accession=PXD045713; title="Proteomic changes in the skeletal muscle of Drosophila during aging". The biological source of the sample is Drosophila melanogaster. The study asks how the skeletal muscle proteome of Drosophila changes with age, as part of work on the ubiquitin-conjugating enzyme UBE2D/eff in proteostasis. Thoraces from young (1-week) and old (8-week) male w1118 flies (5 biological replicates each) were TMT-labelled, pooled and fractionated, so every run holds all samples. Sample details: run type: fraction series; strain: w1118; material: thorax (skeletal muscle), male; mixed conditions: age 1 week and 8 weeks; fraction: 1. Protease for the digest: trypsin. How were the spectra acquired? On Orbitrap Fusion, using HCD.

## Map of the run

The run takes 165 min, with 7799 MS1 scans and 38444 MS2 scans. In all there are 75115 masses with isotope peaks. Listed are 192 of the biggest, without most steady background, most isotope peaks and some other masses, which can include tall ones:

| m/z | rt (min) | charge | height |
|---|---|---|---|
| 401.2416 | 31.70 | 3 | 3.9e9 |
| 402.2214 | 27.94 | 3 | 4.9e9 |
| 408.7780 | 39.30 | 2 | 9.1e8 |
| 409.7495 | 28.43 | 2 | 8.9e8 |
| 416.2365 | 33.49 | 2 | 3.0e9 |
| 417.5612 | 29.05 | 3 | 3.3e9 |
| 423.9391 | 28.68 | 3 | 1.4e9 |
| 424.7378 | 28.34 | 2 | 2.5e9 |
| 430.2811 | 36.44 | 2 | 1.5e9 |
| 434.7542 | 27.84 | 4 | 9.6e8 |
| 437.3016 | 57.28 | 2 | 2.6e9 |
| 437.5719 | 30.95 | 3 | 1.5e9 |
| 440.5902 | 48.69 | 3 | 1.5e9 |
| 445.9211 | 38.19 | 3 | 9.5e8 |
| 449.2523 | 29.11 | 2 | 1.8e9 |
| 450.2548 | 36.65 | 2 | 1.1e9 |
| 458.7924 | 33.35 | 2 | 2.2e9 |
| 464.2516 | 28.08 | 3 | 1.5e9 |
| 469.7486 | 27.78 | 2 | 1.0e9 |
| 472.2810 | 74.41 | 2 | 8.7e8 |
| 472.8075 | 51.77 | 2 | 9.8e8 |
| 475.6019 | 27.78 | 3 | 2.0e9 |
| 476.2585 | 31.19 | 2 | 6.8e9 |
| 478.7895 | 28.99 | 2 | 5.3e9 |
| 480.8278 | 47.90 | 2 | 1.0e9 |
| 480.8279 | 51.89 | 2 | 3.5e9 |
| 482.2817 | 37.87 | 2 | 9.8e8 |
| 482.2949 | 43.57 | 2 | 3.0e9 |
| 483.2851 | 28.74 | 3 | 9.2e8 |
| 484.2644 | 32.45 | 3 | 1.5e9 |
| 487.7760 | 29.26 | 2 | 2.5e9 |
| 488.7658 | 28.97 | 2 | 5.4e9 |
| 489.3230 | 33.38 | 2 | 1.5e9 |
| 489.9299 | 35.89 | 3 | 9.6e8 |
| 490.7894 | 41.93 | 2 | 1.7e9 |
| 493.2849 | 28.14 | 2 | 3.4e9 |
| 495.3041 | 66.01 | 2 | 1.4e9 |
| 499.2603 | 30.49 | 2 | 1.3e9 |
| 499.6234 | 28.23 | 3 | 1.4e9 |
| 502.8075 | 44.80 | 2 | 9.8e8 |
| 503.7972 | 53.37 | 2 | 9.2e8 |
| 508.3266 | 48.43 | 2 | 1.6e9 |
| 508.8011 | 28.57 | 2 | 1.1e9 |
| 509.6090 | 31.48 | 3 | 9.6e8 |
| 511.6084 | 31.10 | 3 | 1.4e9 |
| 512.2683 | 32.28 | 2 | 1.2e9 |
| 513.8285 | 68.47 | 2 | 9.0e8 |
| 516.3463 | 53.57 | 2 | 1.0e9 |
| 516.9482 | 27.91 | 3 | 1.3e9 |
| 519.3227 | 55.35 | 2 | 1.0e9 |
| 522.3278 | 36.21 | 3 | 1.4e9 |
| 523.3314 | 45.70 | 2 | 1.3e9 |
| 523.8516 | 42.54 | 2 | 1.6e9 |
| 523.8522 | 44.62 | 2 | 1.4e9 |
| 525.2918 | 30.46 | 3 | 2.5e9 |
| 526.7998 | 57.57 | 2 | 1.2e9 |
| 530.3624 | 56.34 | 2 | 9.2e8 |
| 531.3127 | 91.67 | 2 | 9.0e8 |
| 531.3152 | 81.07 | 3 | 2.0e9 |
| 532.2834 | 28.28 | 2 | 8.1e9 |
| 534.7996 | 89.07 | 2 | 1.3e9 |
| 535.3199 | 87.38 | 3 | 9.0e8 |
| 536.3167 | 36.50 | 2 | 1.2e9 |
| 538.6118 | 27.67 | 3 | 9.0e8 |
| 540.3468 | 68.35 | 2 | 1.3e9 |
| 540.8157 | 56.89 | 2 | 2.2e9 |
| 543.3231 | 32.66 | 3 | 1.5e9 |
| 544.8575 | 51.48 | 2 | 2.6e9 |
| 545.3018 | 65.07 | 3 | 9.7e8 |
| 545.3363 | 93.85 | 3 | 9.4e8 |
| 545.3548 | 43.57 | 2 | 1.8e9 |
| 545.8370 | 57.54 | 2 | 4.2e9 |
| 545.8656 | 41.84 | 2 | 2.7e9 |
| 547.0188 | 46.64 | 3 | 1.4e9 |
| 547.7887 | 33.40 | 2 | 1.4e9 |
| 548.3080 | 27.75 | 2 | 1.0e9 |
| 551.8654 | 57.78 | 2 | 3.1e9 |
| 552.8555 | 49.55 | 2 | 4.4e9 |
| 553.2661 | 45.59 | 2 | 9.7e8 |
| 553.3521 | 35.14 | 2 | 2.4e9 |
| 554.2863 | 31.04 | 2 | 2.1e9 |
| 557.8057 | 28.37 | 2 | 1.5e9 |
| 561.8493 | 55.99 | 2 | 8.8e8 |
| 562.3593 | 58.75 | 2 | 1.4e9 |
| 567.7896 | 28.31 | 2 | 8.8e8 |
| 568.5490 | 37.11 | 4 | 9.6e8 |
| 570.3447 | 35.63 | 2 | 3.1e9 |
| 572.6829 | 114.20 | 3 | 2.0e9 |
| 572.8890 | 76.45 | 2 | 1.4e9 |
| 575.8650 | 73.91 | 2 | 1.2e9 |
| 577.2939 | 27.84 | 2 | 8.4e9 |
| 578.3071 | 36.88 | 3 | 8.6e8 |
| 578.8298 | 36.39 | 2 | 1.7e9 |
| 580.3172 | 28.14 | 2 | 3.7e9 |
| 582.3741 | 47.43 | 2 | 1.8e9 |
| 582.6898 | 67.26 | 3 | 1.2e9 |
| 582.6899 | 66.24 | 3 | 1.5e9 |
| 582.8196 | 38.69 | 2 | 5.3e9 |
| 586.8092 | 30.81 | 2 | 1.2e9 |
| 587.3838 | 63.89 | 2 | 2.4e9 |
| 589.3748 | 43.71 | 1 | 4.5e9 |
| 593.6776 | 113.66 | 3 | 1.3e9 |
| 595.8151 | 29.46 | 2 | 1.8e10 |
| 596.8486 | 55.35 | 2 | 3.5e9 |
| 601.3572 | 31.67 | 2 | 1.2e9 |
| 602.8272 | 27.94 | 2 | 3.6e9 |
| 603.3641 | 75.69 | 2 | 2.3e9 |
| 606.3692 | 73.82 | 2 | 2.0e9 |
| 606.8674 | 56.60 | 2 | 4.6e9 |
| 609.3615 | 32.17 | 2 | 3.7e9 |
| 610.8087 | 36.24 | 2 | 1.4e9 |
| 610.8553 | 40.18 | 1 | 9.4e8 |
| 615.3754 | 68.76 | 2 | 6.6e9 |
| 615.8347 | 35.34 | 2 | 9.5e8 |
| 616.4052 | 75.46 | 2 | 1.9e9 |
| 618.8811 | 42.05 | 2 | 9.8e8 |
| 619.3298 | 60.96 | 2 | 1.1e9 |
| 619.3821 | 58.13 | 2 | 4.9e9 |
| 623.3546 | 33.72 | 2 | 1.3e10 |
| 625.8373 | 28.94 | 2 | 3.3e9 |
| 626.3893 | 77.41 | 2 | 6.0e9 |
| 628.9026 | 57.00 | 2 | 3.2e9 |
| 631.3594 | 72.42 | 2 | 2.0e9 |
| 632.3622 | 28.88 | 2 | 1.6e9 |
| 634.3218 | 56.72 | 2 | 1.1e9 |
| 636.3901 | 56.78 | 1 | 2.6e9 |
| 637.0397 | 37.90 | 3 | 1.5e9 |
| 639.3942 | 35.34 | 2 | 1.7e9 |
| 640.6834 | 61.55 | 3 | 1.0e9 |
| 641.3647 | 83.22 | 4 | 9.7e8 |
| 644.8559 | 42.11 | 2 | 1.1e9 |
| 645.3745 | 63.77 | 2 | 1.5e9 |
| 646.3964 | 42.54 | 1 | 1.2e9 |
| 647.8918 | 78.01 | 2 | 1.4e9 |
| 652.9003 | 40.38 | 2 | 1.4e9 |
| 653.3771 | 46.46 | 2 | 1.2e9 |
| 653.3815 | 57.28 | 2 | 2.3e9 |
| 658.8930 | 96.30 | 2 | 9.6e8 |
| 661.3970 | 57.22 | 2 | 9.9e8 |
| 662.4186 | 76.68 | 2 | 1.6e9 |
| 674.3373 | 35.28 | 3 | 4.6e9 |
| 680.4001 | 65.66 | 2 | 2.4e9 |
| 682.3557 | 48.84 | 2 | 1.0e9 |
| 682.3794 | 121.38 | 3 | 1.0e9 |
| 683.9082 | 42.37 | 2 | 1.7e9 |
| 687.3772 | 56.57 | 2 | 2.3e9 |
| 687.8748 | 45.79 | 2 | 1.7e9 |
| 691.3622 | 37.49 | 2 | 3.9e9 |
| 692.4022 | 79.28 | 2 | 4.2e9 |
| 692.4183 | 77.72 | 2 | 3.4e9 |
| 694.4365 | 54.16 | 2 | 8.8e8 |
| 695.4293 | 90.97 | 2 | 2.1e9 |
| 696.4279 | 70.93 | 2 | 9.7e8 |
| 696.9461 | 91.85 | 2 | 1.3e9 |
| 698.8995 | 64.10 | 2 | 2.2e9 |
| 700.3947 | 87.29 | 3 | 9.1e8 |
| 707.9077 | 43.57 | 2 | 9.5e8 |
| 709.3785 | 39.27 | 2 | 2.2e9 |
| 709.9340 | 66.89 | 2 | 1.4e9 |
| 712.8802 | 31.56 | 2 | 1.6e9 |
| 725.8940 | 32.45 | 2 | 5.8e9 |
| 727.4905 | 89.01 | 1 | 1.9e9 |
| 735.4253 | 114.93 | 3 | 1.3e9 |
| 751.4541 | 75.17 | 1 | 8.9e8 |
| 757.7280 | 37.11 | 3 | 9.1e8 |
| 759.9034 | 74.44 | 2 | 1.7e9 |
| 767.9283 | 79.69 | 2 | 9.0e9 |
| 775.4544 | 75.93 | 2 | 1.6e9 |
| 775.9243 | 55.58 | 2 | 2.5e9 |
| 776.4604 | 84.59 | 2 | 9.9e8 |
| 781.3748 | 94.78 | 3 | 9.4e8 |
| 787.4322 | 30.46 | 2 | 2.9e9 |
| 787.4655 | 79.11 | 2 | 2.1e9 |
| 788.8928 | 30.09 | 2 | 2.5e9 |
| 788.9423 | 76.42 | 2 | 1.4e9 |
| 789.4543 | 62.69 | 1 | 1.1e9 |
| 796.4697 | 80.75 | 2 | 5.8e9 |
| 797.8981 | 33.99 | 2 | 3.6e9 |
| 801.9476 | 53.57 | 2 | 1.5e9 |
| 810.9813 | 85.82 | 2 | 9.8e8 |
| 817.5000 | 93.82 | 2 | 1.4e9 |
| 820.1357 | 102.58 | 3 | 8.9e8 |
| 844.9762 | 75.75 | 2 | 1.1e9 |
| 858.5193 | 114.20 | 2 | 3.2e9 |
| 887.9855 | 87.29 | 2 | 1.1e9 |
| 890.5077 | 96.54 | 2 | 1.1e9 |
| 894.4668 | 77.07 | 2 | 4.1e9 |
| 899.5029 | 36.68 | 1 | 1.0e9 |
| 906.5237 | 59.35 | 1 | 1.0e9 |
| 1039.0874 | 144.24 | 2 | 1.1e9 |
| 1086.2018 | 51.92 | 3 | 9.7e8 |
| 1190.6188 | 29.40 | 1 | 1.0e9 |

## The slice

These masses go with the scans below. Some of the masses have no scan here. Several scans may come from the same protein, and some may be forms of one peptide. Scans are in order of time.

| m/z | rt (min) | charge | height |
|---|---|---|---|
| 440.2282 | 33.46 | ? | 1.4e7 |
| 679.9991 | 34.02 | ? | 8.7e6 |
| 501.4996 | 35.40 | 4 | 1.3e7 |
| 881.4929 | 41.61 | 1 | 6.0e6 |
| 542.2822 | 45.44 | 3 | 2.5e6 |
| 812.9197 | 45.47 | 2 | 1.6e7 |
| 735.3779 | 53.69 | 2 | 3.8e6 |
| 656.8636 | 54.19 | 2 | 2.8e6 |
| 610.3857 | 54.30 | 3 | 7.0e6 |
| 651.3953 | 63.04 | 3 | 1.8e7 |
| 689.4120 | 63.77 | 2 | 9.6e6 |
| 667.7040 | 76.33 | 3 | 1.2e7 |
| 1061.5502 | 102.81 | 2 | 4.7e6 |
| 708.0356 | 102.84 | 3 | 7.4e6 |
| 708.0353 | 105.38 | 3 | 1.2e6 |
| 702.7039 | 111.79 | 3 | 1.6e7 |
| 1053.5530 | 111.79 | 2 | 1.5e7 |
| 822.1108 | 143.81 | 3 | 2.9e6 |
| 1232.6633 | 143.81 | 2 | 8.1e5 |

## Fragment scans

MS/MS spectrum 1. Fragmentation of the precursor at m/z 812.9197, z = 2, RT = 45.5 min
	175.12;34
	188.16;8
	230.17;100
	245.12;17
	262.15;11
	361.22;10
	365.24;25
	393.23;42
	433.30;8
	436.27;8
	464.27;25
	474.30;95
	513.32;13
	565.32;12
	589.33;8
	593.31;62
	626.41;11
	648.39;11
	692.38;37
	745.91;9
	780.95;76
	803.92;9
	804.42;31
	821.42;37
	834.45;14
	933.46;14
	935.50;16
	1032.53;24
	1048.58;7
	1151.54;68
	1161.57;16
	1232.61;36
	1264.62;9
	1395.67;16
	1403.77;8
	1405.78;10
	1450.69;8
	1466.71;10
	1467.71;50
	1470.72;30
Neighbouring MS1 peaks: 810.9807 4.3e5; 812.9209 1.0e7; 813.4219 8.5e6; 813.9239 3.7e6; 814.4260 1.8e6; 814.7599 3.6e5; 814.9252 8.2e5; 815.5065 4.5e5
Labelled peaks:
175.12 y1 +R
262.15 y2 +S
361.22 y3 +V
474.30 y4 +I
589.33 y5 +D
804.42 y7 +NT
933.46 y8 +E
1032.53 y9 +V
1161.57 y10 +E
1232.61 y11 +A
393.23 b1 +[+229.1629]-Y
464.27 b2 +A
593.31 b3 +E
692.38 b4 +V
821.42 b5 +E
1151.54 b8 +NTD
1264.62 b9 +I
245.12 y2-NH3
365.24 a1
436.27 a2
565.32 a3
803.92 precursor-H2O^2
230.17 intact tag
Top candidate: [+229.1629]-YAEVENTDIVSR, high, 99%
Protein: Neither inactivation nor afterpotential protein C (ninaC, P10676)

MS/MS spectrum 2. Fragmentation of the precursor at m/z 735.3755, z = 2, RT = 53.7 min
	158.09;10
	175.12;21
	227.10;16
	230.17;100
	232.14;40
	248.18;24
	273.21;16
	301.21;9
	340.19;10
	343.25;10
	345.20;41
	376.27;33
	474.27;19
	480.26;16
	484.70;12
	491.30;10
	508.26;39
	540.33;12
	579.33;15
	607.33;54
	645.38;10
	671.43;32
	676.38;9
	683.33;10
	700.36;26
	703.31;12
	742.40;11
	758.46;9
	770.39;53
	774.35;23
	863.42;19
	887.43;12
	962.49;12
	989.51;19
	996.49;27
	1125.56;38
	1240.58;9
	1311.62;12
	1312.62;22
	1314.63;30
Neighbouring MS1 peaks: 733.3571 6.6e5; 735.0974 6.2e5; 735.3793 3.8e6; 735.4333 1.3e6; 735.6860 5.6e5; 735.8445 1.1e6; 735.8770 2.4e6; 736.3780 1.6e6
Labelled peaks:
175.12 y1 +R
232.14 y2 +G
474.27 y4 +IE
700.36 y6 +PE
863.42 y7 +Y
962.49 y8 +V
1125.56 y9 +Y
345.20 b1 +[+229.1629]-D
508.26 b2 +Y
607.33 b3 +V
770.39 b4 +Y
996.49 b6 +PE
158.09 y1-NH3
683.33 y6-NH3
480.26 a2
579.33 a3
742.40 a4
227.10 internal PE
340.19 internal PEI
230.17 intact tag
Top candidate: [+229.1629]-DYVYPEIEGR, high, 99%
Protein: 5'-nucleotidase (NT5E-2, Q8SZY4)

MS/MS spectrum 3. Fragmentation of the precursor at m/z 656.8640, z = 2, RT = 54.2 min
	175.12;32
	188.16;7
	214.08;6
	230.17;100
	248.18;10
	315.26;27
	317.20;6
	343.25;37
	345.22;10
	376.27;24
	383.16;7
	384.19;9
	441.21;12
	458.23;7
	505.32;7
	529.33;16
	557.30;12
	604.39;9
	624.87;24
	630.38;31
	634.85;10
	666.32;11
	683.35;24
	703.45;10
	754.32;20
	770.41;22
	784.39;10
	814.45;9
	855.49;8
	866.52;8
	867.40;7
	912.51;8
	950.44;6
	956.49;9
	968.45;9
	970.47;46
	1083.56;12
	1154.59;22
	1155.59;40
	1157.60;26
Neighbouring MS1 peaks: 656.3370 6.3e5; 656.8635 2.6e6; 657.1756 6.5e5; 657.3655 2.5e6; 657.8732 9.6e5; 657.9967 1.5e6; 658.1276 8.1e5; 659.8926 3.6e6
Labelled peaks:
175.12 y1 +R
458.23 y4 +GPE
683.35 y6 +PQ
784.39 y7 +T
970.47 y8 +W
343.25 b1 +[+229.1629]-I
529.33 b2 +W
630.38 b3 +T
855.49 b5 +PQ
912.51 b6 +G
384.19 y3-NH3
441.21 y4-NH3
666.32 y6-NH3
315.26 a1
230.17 intact tag
Top candidate: [+229.1629]-IWTPQGPER, high, 99%
Protein: Uncharacterized protein, isoform A (Dmel\CG8001, Q9W091)

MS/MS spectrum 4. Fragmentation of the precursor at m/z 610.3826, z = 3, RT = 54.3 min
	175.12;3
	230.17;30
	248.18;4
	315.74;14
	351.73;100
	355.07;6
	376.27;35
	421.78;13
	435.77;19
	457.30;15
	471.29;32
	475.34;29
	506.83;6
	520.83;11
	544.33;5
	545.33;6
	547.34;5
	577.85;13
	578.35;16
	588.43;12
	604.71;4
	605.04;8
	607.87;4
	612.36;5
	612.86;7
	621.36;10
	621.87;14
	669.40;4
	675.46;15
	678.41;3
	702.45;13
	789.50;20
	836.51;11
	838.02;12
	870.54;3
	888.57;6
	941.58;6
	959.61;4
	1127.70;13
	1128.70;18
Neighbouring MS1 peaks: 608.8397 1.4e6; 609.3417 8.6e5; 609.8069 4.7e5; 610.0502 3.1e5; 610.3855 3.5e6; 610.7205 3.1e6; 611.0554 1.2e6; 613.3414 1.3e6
Labelled peaks:
376.27 y1 +K[+229.1629]
475.34 y2 +V
588.43 y3 +L
675.46 y4 +S
789.50 y5 +N
888.57 y6 +V
959.61 y7 +A
1127.70 y9 +PA
621.87 y10^2 +D
702.45 b2 +[+229.1629]-K[+229.1629]D
351.73 b2^2
870.54 b4 +PA
435.77 b4^2
941.58 b5 +A
471.29 b5^2
520.83 b6^2 +V
577.85 b7^2 +N
621.36 b8^2 +S
612.36 b8-H2O^2
604.71 precursor-NH3^3
230.17 intact tag
578.35 b7^2 iso1
612.86 b8-H2O^2 iso1
1128.70 y9 iso1
Top candidate: [+229.1629]-K[+229.1629]DPAAVNSLVK[+229.1629], fairly high, 90%
Protein: Bifunctional lysine-specific demethylase and histidyl-hydroxylase NO66 (NO66, Q7K4H4)

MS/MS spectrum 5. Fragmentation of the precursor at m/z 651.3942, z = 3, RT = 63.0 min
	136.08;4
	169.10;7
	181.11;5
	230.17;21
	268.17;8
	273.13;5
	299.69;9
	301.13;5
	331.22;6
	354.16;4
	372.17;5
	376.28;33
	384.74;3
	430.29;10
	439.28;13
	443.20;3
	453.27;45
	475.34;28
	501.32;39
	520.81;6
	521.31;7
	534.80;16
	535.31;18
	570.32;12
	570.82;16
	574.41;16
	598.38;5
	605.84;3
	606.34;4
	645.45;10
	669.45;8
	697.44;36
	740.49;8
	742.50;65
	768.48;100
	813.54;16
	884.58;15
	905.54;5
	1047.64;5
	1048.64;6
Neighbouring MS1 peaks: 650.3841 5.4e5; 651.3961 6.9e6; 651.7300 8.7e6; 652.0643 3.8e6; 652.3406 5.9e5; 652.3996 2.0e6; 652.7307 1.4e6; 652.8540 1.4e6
Labelled peaks:
376.28 y1 +K[+229.1629]
475.34 y2 +V
574.41 y3 +V
645.45 y4 +A
742.50 y5 +P
813.54 y6 +A
884.58 y7 +A
1047.64 y8 +Y
331.22 b1 +[+229.1629]-T
430.29 b2 +V
501.32 b3 +A
598.38 b4 +P
697.44 b5 +V
768.48 b6 +A
905.54 b7 +H
453.27 b7^2
534.80 b8^2 +Y
570.32 b9^2 +A
605.84 b10^2 +A
669.45 a5
740.49 a6
169.10 internal AP
268.17 internal VAP
273.13 internal HY-CO
301.13 internal HY
372.17 internal AHY
443.20 internal AHYA
136.08 Imm-Y
230.17 intact tag
535.31 b8^2 iso1
570.82 b9^2 iso1
606.34 b10^2 iso1
1048.64 y8 iso1
Top candidate: [+229.1629]-TVAPVAHYAAPAVVK[+229.1629], high, 99%
Protein: RH13984p (Ccp84Ab, Q8SZL4)

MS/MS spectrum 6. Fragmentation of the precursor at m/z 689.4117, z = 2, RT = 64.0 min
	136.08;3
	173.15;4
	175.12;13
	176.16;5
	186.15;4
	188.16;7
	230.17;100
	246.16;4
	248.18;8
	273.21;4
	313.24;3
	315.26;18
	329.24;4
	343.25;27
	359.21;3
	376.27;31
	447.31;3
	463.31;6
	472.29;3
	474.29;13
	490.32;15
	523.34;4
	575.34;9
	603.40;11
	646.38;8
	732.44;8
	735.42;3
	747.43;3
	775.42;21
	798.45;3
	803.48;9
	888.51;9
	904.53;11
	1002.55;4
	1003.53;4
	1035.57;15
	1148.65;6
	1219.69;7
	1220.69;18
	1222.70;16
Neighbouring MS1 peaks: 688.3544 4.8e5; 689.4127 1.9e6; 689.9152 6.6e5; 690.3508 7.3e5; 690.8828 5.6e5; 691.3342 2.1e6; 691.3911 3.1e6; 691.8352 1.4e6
Labelled peaks:
376.27 y1 +K[+229.1629]
490.32 y2 +N
603.40 y3 +I
732.44 y4 +E
803.48 y5 +A
904.53 y6 +T
1035.57 y7 +M
343.25 b1 +[+229.1629]-L
474.29 b2 +M
575.34 b3 +T
646.38 b4 +A
775.42 b5 +E
888.51 b6 +I
1002.55 b7 +N
315.26 a1
747.43 a5
230.17 intact tag
Top candidate: [+229.1629]-LMTAEINK[+229.1629], high, 99%
Protein: Solute carrier organic anion transporter family member (Oatp58Dc, Q9W269)

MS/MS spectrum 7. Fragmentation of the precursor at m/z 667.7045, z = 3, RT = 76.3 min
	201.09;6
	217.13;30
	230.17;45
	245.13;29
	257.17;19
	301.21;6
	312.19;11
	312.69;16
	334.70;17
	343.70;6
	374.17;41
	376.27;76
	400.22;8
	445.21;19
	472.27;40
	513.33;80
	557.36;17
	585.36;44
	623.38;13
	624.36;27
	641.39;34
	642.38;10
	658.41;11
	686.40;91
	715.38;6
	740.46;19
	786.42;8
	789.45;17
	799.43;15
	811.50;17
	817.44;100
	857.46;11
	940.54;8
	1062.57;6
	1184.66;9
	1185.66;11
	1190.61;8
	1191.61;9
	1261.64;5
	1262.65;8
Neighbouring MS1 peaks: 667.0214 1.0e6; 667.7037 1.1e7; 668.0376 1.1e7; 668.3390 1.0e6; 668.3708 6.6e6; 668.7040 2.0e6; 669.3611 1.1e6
Labelled peaks:
376.27 y1 +K[+229.1629]
513.33 y2 +H
257.17 y2^2
641.39 y3 +Q
740.46 y4 +V
811.50 y5 +A
940.54 y6 +E
1184.66 y8 +PF
301.21 b1 +[+229.1629]-A
472.27 b3 +GN
585.36 b4 +L
686.40 b5 +T
817.44 b6 +M
1190.61 b9 +PFE
1261.64 b10 +A
623.38 y3-H2O
624.36 y3-NH3
312.69 y3-NH3^2
799.43 b6-H2O
557.36 a4
658.41 a5
789.45 a6
201.09 internal EA
217.13 internal PF-CO
245.13 internal PF
374.17 internal PFE
445.21 internal PFEA
230.17 intact tag
1185.66 y8 iso1
1191.61 b9 iso1
1262.65 b10 iso1
Top candidate: [+229.1629]-AGNLTMPFEAVQHK[+229.1629], high, 99%
Protein: Neither inactivation nor afterpotential protein C (ninaC, P10676)

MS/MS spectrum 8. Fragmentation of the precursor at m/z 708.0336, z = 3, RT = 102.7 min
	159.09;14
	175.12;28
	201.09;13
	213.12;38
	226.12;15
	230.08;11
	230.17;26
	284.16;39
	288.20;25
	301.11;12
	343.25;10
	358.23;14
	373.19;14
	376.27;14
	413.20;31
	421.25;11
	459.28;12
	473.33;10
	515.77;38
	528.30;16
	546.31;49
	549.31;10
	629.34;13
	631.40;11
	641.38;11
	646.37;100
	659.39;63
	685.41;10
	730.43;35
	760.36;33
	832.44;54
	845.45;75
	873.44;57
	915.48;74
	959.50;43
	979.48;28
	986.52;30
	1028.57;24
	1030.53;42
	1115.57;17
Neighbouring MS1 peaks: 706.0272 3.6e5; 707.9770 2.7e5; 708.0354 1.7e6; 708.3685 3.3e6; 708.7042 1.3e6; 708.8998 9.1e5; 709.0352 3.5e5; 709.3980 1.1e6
Labelled peaks:
175.12 y1 +R
421.25 y3 +FV
549.31 y4 +Q
646.37 y5 +P
832.44 y6 +W
979.48 y7 +M[+15.9949]
358.23 b1 +[+229.1629]-Q
459.28 b2 +T
546.31 b3 +S
659.39 b4 +I
730.43 b5 +A
845.45 b6 +D
959.50 b7 +N
1030.53 b8 +A
629.34 y5-NH3
915.48 y7-CH4SO
1028.57 y8-CH4SO
528.30 b3-H2O
641.38 b4-H2O
631.40 a4
226.12 internal PQ
230.08 internal DN
301.11 internal ADN
373.19 internal PQF
159.09 Imm-W
230.17 intact tag
Top candidate: [+229.1629]-QTSIADNAIM[+15.9949]WPQFVR, high, 99%
Protein: RH72958p (Dmel\CG2076, Q9VZ34)

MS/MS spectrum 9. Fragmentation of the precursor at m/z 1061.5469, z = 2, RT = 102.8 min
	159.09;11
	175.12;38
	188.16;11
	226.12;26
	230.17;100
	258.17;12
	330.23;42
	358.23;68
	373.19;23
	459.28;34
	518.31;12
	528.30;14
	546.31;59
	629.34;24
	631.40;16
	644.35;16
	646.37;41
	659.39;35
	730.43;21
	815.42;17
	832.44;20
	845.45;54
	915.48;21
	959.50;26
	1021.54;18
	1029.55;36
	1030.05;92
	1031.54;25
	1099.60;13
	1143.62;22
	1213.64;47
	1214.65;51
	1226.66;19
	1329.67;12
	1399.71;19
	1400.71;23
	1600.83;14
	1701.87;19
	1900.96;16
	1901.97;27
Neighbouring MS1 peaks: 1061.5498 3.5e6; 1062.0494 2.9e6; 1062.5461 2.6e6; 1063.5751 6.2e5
The same neutral mass as scan 8, at another charge and at about the same time. Recurring here: scan 8's b3, b4, b5, b6, b7, y1, y5 and y6.
Labelled peaks:
175.12 y1 +R
646.37 y5
832.44 y6 +W
358.23 b1 +[+229.1629]-Q
459.28 b2 +T
546.31 b3 +S
659.39 b4 +I
730.43 b5 +A
845.45 b6 +D
959.50 b7 +N
1143.62 b9 +AI
629.34 y5-NH3
815.42 y6-NH3
915.48 y7-CH4SO
1099.60 y9-CH4SO
1213.64 y10-CH4SO
1399.71 y12-CH4SO
528.30 b3-H2O
1226.66 b10-CH4SO
330.23 a1
518.31 a3
631.40 a4
1029.55 precursor-CH4SO^2
226.12 internal PQ
373.19 internal PQF
159.09 Imm-W
230.17 intact tag
1214.65 y10-CH4SO iso1
1400.71 y12-CH4SO iso1
Top candidate: [+229.1629]-QTSIADNAIM[+15.9949]WPQFVR, high, 99%
Protein: RH72958p (Dmel\CG2076, Q9VZ34)

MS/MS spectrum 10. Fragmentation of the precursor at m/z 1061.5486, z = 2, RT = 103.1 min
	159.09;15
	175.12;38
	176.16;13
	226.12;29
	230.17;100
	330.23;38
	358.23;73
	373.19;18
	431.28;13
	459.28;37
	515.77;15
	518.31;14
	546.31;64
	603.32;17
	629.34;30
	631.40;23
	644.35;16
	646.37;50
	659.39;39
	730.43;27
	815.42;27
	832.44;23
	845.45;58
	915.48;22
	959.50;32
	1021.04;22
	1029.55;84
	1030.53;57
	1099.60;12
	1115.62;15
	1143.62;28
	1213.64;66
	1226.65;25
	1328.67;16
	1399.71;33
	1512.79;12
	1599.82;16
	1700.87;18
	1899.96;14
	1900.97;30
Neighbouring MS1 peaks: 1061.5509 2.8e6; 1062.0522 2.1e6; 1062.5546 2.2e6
Same precursor as scan 9 and at about the same time. Shared peaks include scan 9's b4, b5, b6, b7, b9, y1, y5 and y6.
Labelled peaks:
175.12 y1 +R
646.37 y5
832.44 y6 +W
358.23 b1 +[+229.1629]-Q
459.28 b2 +T
546.31 b3 +S
659.39 b4 +I
730.43 b5 +A
845.45 b6 +D
959.50 b7 +N
1030.53 b8 +A
1143.62 b9 +I
629.34 y5-NH3
815.42 y6-NH3
915.48 y7-CH4SO
1099.60 y9-CH4SO
1213.64 y10-CH4SO
1328.67 y11-CH4SO
1399.71 y12-CH4SO
1512.79 y13-CH4SO
1599.82 y14-CH4SO
1700.87 y15-CH4SO
1226.65 b10-CH4SO
330.23 a1
431.28 a2
518.31 a3
631.40 a4
1115.62 a9
1029.55 precursor-CH4SO^2
226.12 internal PQ
373.19 internal PQF
159.09 Imm-W
230.17 intact tag
Top candidate: [+229.1629]-QTSIADNAIM[+15.9949]WPQFVR, high, 99%
Protein: RH72958p (Dmel\CG2076, Q9VZ34)

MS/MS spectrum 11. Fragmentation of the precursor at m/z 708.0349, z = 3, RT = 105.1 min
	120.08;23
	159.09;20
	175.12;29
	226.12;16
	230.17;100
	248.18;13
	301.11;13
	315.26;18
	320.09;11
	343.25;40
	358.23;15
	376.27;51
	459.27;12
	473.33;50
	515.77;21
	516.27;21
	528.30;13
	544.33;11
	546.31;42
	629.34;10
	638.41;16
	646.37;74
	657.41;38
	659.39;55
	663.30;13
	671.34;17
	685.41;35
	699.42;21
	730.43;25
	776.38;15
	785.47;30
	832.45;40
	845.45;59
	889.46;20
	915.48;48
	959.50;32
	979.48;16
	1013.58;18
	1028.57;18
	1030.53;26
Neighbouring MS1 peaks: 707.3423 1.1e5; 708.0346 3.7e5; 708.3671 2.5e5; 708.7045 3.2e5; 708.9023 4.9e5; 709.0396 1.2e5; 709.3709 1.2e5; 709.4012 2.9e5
The same neutral mass as scan 10, in a different charge state, but 2 min later. Recurring here: that scan's b4, b5, b6, b7, b8, y1, y5 and y6.
Labelled peaks:
175.12 y1 +R
646.37 y5
832.45 y6 +W
979.48 y7 +M[+15.9949]
358.23 b1 +[+229.1629]-Q
459.27 b2 +T
546.31 b3 +S
659.39 b4 +I
730.43 b5 +A
845.45 b6 +D
959.50 b7 +N
1030.53 b8 +A
629.34 y5-NH3
915.48 y7-CH4SO
1028.57 y8-CH4SO
528.30 b3-H2O
226.12 internal PQ
301.11 internal ADN
120.08 Imm-F
159.09 Imm-W
230.17 intact tag
Top candidate: [+229.1629]-QTSIADNAIM[+15.9949]WPQFVR, high, 99%
Protein: RH72958p (Dmel\CG2076, Q9VZ34)

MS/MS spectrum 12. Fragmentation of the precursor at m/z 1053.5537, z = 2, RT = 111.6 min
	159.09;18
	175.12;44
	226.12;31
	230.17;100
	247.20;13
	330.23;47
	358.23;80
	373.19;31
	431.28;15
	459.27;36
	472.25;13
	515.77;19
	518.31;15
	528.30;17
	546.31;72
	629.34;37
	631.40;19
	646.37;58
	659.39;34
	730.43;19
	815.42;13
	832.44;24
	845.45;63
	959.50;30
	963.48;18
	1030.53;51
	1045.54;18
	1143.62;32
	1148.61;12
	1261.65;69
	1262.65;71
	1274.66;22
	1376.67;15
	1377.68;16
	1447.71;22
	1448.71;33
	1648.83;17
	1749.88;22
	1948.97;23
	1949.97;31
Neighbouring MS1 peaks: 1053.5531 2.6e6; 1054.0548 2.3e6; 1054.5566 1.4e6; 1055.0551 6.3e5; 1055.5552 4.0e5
Against scan 8, this peptide measures about 15.99 Da lighter. Shared peaks include that scan's b4, b5, b6, b7, b8, y1, y5 and y6. Shifted by that mass: scan 8's y7 to 963.48.
Labelled peaks:
175.12 y1 +R
646.37 y5
832.44 y6 +W
963.48 y7 +M
1261.65 y10 +NAI
1376.67 y11 +D
1447.71 y12 +A
358.23 b1 +[+229.1629]-Q
459.27 b2 +T
546.31 b3 +S
659.39 b4 +I
730.43 b5 +A
845.45 b6 +D
959.50 b7 +N
1030.53 b8 +A
1143.62 b9 +I
1274.66 b10 +M
629.34 y5-NH3
815.42 y6-NH3
528.30 b3-H2O
330.23 a1
431.28 a2
518.31 a3
631.40 a4
226.12 internal PQ
373.19 internal PQF
472.25 internal PQFV
159.09 Imm-W
230.17 intact tag
1262.65 y10 iso1
1377.68 y11 iso1
1448.71 y12 iso1
Top candidate: [+229.1629]-QTSIADNAIMWPQFVR, high, 99%
Protein: RH72958p (Dmel\CG2076, Q9VZ34)

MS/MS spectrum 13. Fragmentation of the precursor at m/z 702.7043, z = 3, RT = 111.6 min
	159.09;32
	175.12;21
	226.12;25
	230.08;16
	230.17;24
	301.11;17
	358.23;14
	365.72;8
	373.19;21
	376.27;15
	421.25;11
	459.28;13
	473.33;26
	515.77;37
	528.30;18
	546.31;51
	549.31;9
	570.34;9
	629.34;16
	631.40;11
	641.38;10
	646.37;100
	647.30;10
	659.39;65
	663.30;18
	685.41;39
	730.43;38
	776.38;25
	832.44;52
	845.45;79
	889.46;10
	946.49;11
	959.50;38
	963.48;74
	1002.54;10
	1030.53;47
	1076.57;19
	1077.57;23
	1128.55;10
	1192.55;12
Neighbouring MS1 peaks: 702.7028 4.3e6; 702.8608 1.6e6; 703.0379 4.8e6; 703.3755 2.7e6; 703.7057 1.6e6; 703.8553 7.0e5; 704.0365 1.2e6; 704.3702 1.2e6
The same neutral mass as scan 12, at another charge and at about the same time. Shared peaks include scan 12's b5, b6, b7, b8, y1, y5, y6 and y7.
Labelled peaks:
175.12 y1 +R
421.25 y3 +FV
549.31 y4 +Q
646.37 y5 +P
832.44 y6 +W
963.48 y7 +M
1076.57 y8 +I
358.23 b1 +[+229.1629]-Q
459.28 b2 +T
546.31 b3 +S
659.39 b4 +I
730.43 b5 +A
845.45 b6 +D
959.50 b7 +N
1030.53 b8 +A
629.34 y5-NH3
528.30 b3-H2O
641.38 b4-H2O
631.40 a4
1002.54 a8
226.12 internal PQ
230.08 internal DN
301.11 internal ADN
373.19 internal PQF
159.09 Imm-W
230.17 intact tag
1077.57 y8 iso1
Top candidate: [+229.1629]-QTSIADNAIMWPQFVR, high, 99%
Protein: RH72958p (Dmel\CG2076, Q9VZ34)

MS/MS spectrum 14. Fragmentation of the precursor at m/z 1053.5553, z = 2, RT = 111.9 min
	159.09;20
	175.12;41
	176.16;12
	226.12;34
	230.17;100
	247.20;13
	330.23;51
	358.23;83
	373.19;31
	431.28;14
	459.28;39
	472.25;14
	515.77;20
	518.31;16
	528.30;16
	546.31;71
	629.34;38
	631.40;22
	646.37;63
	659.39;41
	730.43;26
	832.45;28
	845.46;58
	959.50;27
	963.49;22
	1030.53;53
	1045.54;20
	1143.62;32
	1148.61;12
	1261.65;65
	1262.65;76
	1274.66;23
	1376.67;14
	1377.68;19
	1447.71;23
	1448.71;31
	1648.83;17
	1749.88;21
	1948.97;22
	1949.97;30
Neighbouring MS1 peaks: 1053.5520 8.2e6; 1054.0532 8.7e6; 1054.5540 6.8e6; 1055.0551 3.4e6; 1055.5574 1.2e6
The same precursor as scan 12 and at about the same time. The peaks in common include scan 12's b10, y1, y5, y6, y7, y10, y11 and y12.
Labelled peaks:
175.12 y1 +R
646.37 y5
832.45 y6 +W
963.49 y7 +M
1261.65 y10 +NAI
1376.67 y11 +D
1447.71 y12 +A
358.23 b1 +[+229.1629]-Q
459.28 b2 +T
546.31 b3 +S
659.39 b4 +I
730.43 b5 +A
845.46 b6 +D
959.50 b7 +N
1030.53 b8 +A
1143.62 b9 +I
1274.66 b10 +M
629.34 y5-NH3
528.30 b3-H2O
330.23 a1
431.28 a2
518.31 a3
631.40 a4
226.12 internal PQ
373.19 internal PQF
472.25 internal PQFV
159.09 Imm-W
230.17 intact tag
1262.65 y10 iso1
1377.68 y11 iso1
1448.71 y12 iso1
Top candidate: [+229.1629]-QTSIADNAIMWPQFVR, high, 99%
Protein: RH72958p (Dmel\CG2076, Q9VZ34)

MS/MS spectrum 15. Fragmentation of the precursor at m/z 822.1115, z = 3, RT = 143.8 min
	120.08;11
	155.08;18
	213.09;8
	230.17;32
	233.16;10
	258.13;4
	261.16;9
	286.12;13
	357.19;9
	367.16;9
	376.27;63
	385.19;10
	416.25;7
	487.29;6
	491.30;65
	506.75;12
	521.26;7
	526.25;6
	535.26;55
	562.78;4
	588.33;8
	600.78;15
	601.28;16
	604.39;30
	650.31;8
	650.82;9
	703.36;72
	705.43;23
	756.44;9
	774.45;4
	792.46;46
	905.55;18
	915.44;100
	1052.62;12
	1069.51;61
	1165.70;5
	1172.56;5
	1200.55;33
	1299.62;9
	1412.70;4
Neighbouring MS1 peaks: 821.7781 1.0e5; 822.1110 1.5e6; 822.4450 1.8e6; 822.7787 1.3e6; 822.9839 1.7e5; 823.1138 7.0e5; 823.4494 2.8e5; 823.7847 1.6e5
Labelled peaks:
376.27 y1 +K[+229.1629]
491.30 y2 +D
604.39 y3 +I
705.43 y4 +T
792.46 y5 +S
905.55 y6 +L
1052.62 y7 +F
1165.70 y8 +L
416.25 b1 +[+229.1629]-W
487.29 b2 +A
588.33 b3 +T
703.36 b4 +D
915.44 b6 +PD
1069.51 b8 +PG
1200.55 b9 +M
1299.62 b10 +V
1412.70 b11 +L
774.45 y5-H2O
1172.56 a9
155.08 internal PG
213.09 internal DP
233.16 internal LF-CO
261.16 internal LF
286.12 internal PGM
367.16 internal PDPG
385.19 internal PGMV
120.08 Imm-F
230.17 intact tag
Top candidate: [+229.1629]-WATDPDPGMVLFLSTIDK[+229.1629], high, 99%
Protein: Division abnormally delayed protein (dally, Q24114)

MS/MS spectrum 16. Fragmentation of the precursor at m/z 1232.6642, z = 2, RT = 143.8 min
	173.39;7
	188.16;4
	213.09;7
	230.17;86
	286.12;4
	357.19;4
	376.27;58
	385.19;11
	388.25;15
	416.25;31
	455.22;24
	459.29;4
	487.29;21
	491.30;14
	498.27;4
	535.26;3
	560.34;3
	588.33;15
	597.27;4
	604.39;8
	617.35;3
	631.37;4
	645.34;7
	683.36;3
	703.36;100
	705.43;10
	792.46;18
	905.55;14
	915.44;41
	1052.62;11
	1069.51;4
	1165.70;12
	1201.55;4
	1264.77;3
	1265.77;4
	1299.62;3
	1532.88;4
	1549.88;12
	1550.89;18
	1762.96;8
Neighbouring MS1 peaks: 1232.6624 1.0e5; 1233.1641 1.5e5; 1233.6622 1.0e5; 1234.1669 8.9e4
The same neutral mass as scan 15, in a different charge state and at about the same time. The peaks in common include scan 15's y1, y2, y3, y4, y5, y6, y7 and y8.
Labelled peaks:
376.27 y1 +K[+229.1629]
491.30 y2 +D
604.39 y3 +I
705.43 y4 +T
792.46 y5 +S
905.55 y6 +L
1052.62 y7 +F
1165.70 y8 +L
1264.77 y9 +V
1549.88 y12 +PGM
416.25 b1 +[+229.1629]-W
487.29 b2 +A
588.33 b3 +T
703.36 b4 +D
915.44 b6 +PD
1069.51 b8 +PG
1299.62 b10 +MV
388.25 a1
459.29 a2
560.34 a3
213.09 internal DP
286.12 internal PGM
385.19 internal PGMV
498.27 internal PGMVL
597.27 internal PDPGMV
645.34 internal PGMVLF
230.17 intact tag
1265.77 y9 iso1
1550.89 y12 iso1
Top candidate: [+229.1629]-WATDPDPGMVLFLSTIDK[+229.1629], high, 99%
Protein: Division abnormally delayed protein (dally, Q24114)

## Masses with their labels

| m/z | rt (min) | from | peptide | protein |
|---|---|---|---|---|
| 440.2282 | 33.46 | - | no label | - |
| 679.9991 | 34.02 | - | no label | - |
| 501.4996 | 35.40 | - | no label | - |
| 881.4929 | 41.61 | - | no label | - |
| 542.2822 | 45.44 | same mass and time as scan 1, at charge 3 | [+229.1629]-YAEVENTDIVSR | ninaC |
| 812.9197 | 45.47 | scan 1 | [+229.1629]-YAEVENTDIVSR | ninaC |
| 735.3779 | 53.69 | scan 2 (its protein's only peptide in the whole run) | [+229.1629]-DYVYPEIEGR | NT5E-2 (rests on one peptide) |
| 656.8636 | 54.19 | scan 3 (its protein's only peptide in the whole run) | [+229.1629]-IWTPQGPER | Uncharacterized protein, isoform A (Q9W091) (rests on one peptide) |
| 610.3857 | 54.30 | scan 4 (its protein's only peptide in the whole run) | [+229.1629]-K[+229.1629]DPAAVNSLVK[+229.1629] | NO66 (rests on one peptide) |
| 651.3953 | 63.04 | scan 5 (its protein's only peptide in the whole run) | [+229.1629]-TVAPVAHYAAPAVVK[+229.1629] | Ccp84Ab (rests on one peptide) |
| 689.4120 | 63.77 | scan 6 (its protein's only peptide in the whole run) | [+229.1629]-LMTAEINK[+229.1629] | Oatp58Dc (rests on one peptide) |
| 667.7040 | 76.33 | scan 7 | [+229.1629]-AGNLTMPFEAVQHK[+229.1629] | ninaC |
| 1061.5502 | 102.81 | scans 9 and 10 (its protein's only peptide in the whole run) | [+229.1629]-QTSIADNAIM[+15.9949]WPQFVR | RH72958p (Q9VZ34) (rests on one peptide) |
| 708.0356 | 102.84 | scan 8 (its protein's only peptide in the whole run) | [+229.1629]-QTSIADNAIM[+15.9949]WPQFVR | RH72958p (Q9VZ34) (rests on one peptide) |
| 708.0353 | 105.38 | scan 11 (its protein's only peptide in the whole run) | [+229.1629]-QTSIADNAIM[+15.9949]WPQFVR | RH72958p (Q9VZ34) (rests on one peptide) |
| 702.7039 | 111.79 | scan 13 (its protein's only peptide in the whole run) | [+229.1629]-QTSIADNAIMWPQFVR | RH72958p (Q9VZ34) (rests on one peptide) |
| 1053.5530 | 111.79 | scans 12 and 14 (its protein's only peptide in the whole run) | [+229.1629]-QTSIADNAIMWPQFVR | RH72958p (Q9VZ34) (rests on one peptide) |
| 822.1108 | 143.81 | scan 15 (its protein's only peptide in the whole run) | [+229.1629]-WATDPDPGMVLFLSTIDK[+229.1629] | dally (rests on one peptide) |
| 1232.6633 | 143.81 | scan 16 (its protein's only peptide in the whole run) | [+229.1629]-WATDPDPGMVLFLSTIDK[+229.1629] | dally (rests on one peptide) |

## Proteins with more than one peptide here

- Scans 1 and 7: 2 peptides of Neither inactivation nor afterpotential protein C (ninaC, P10676). These scans cover residues 615-626 and 864-877 of its 1501 residues.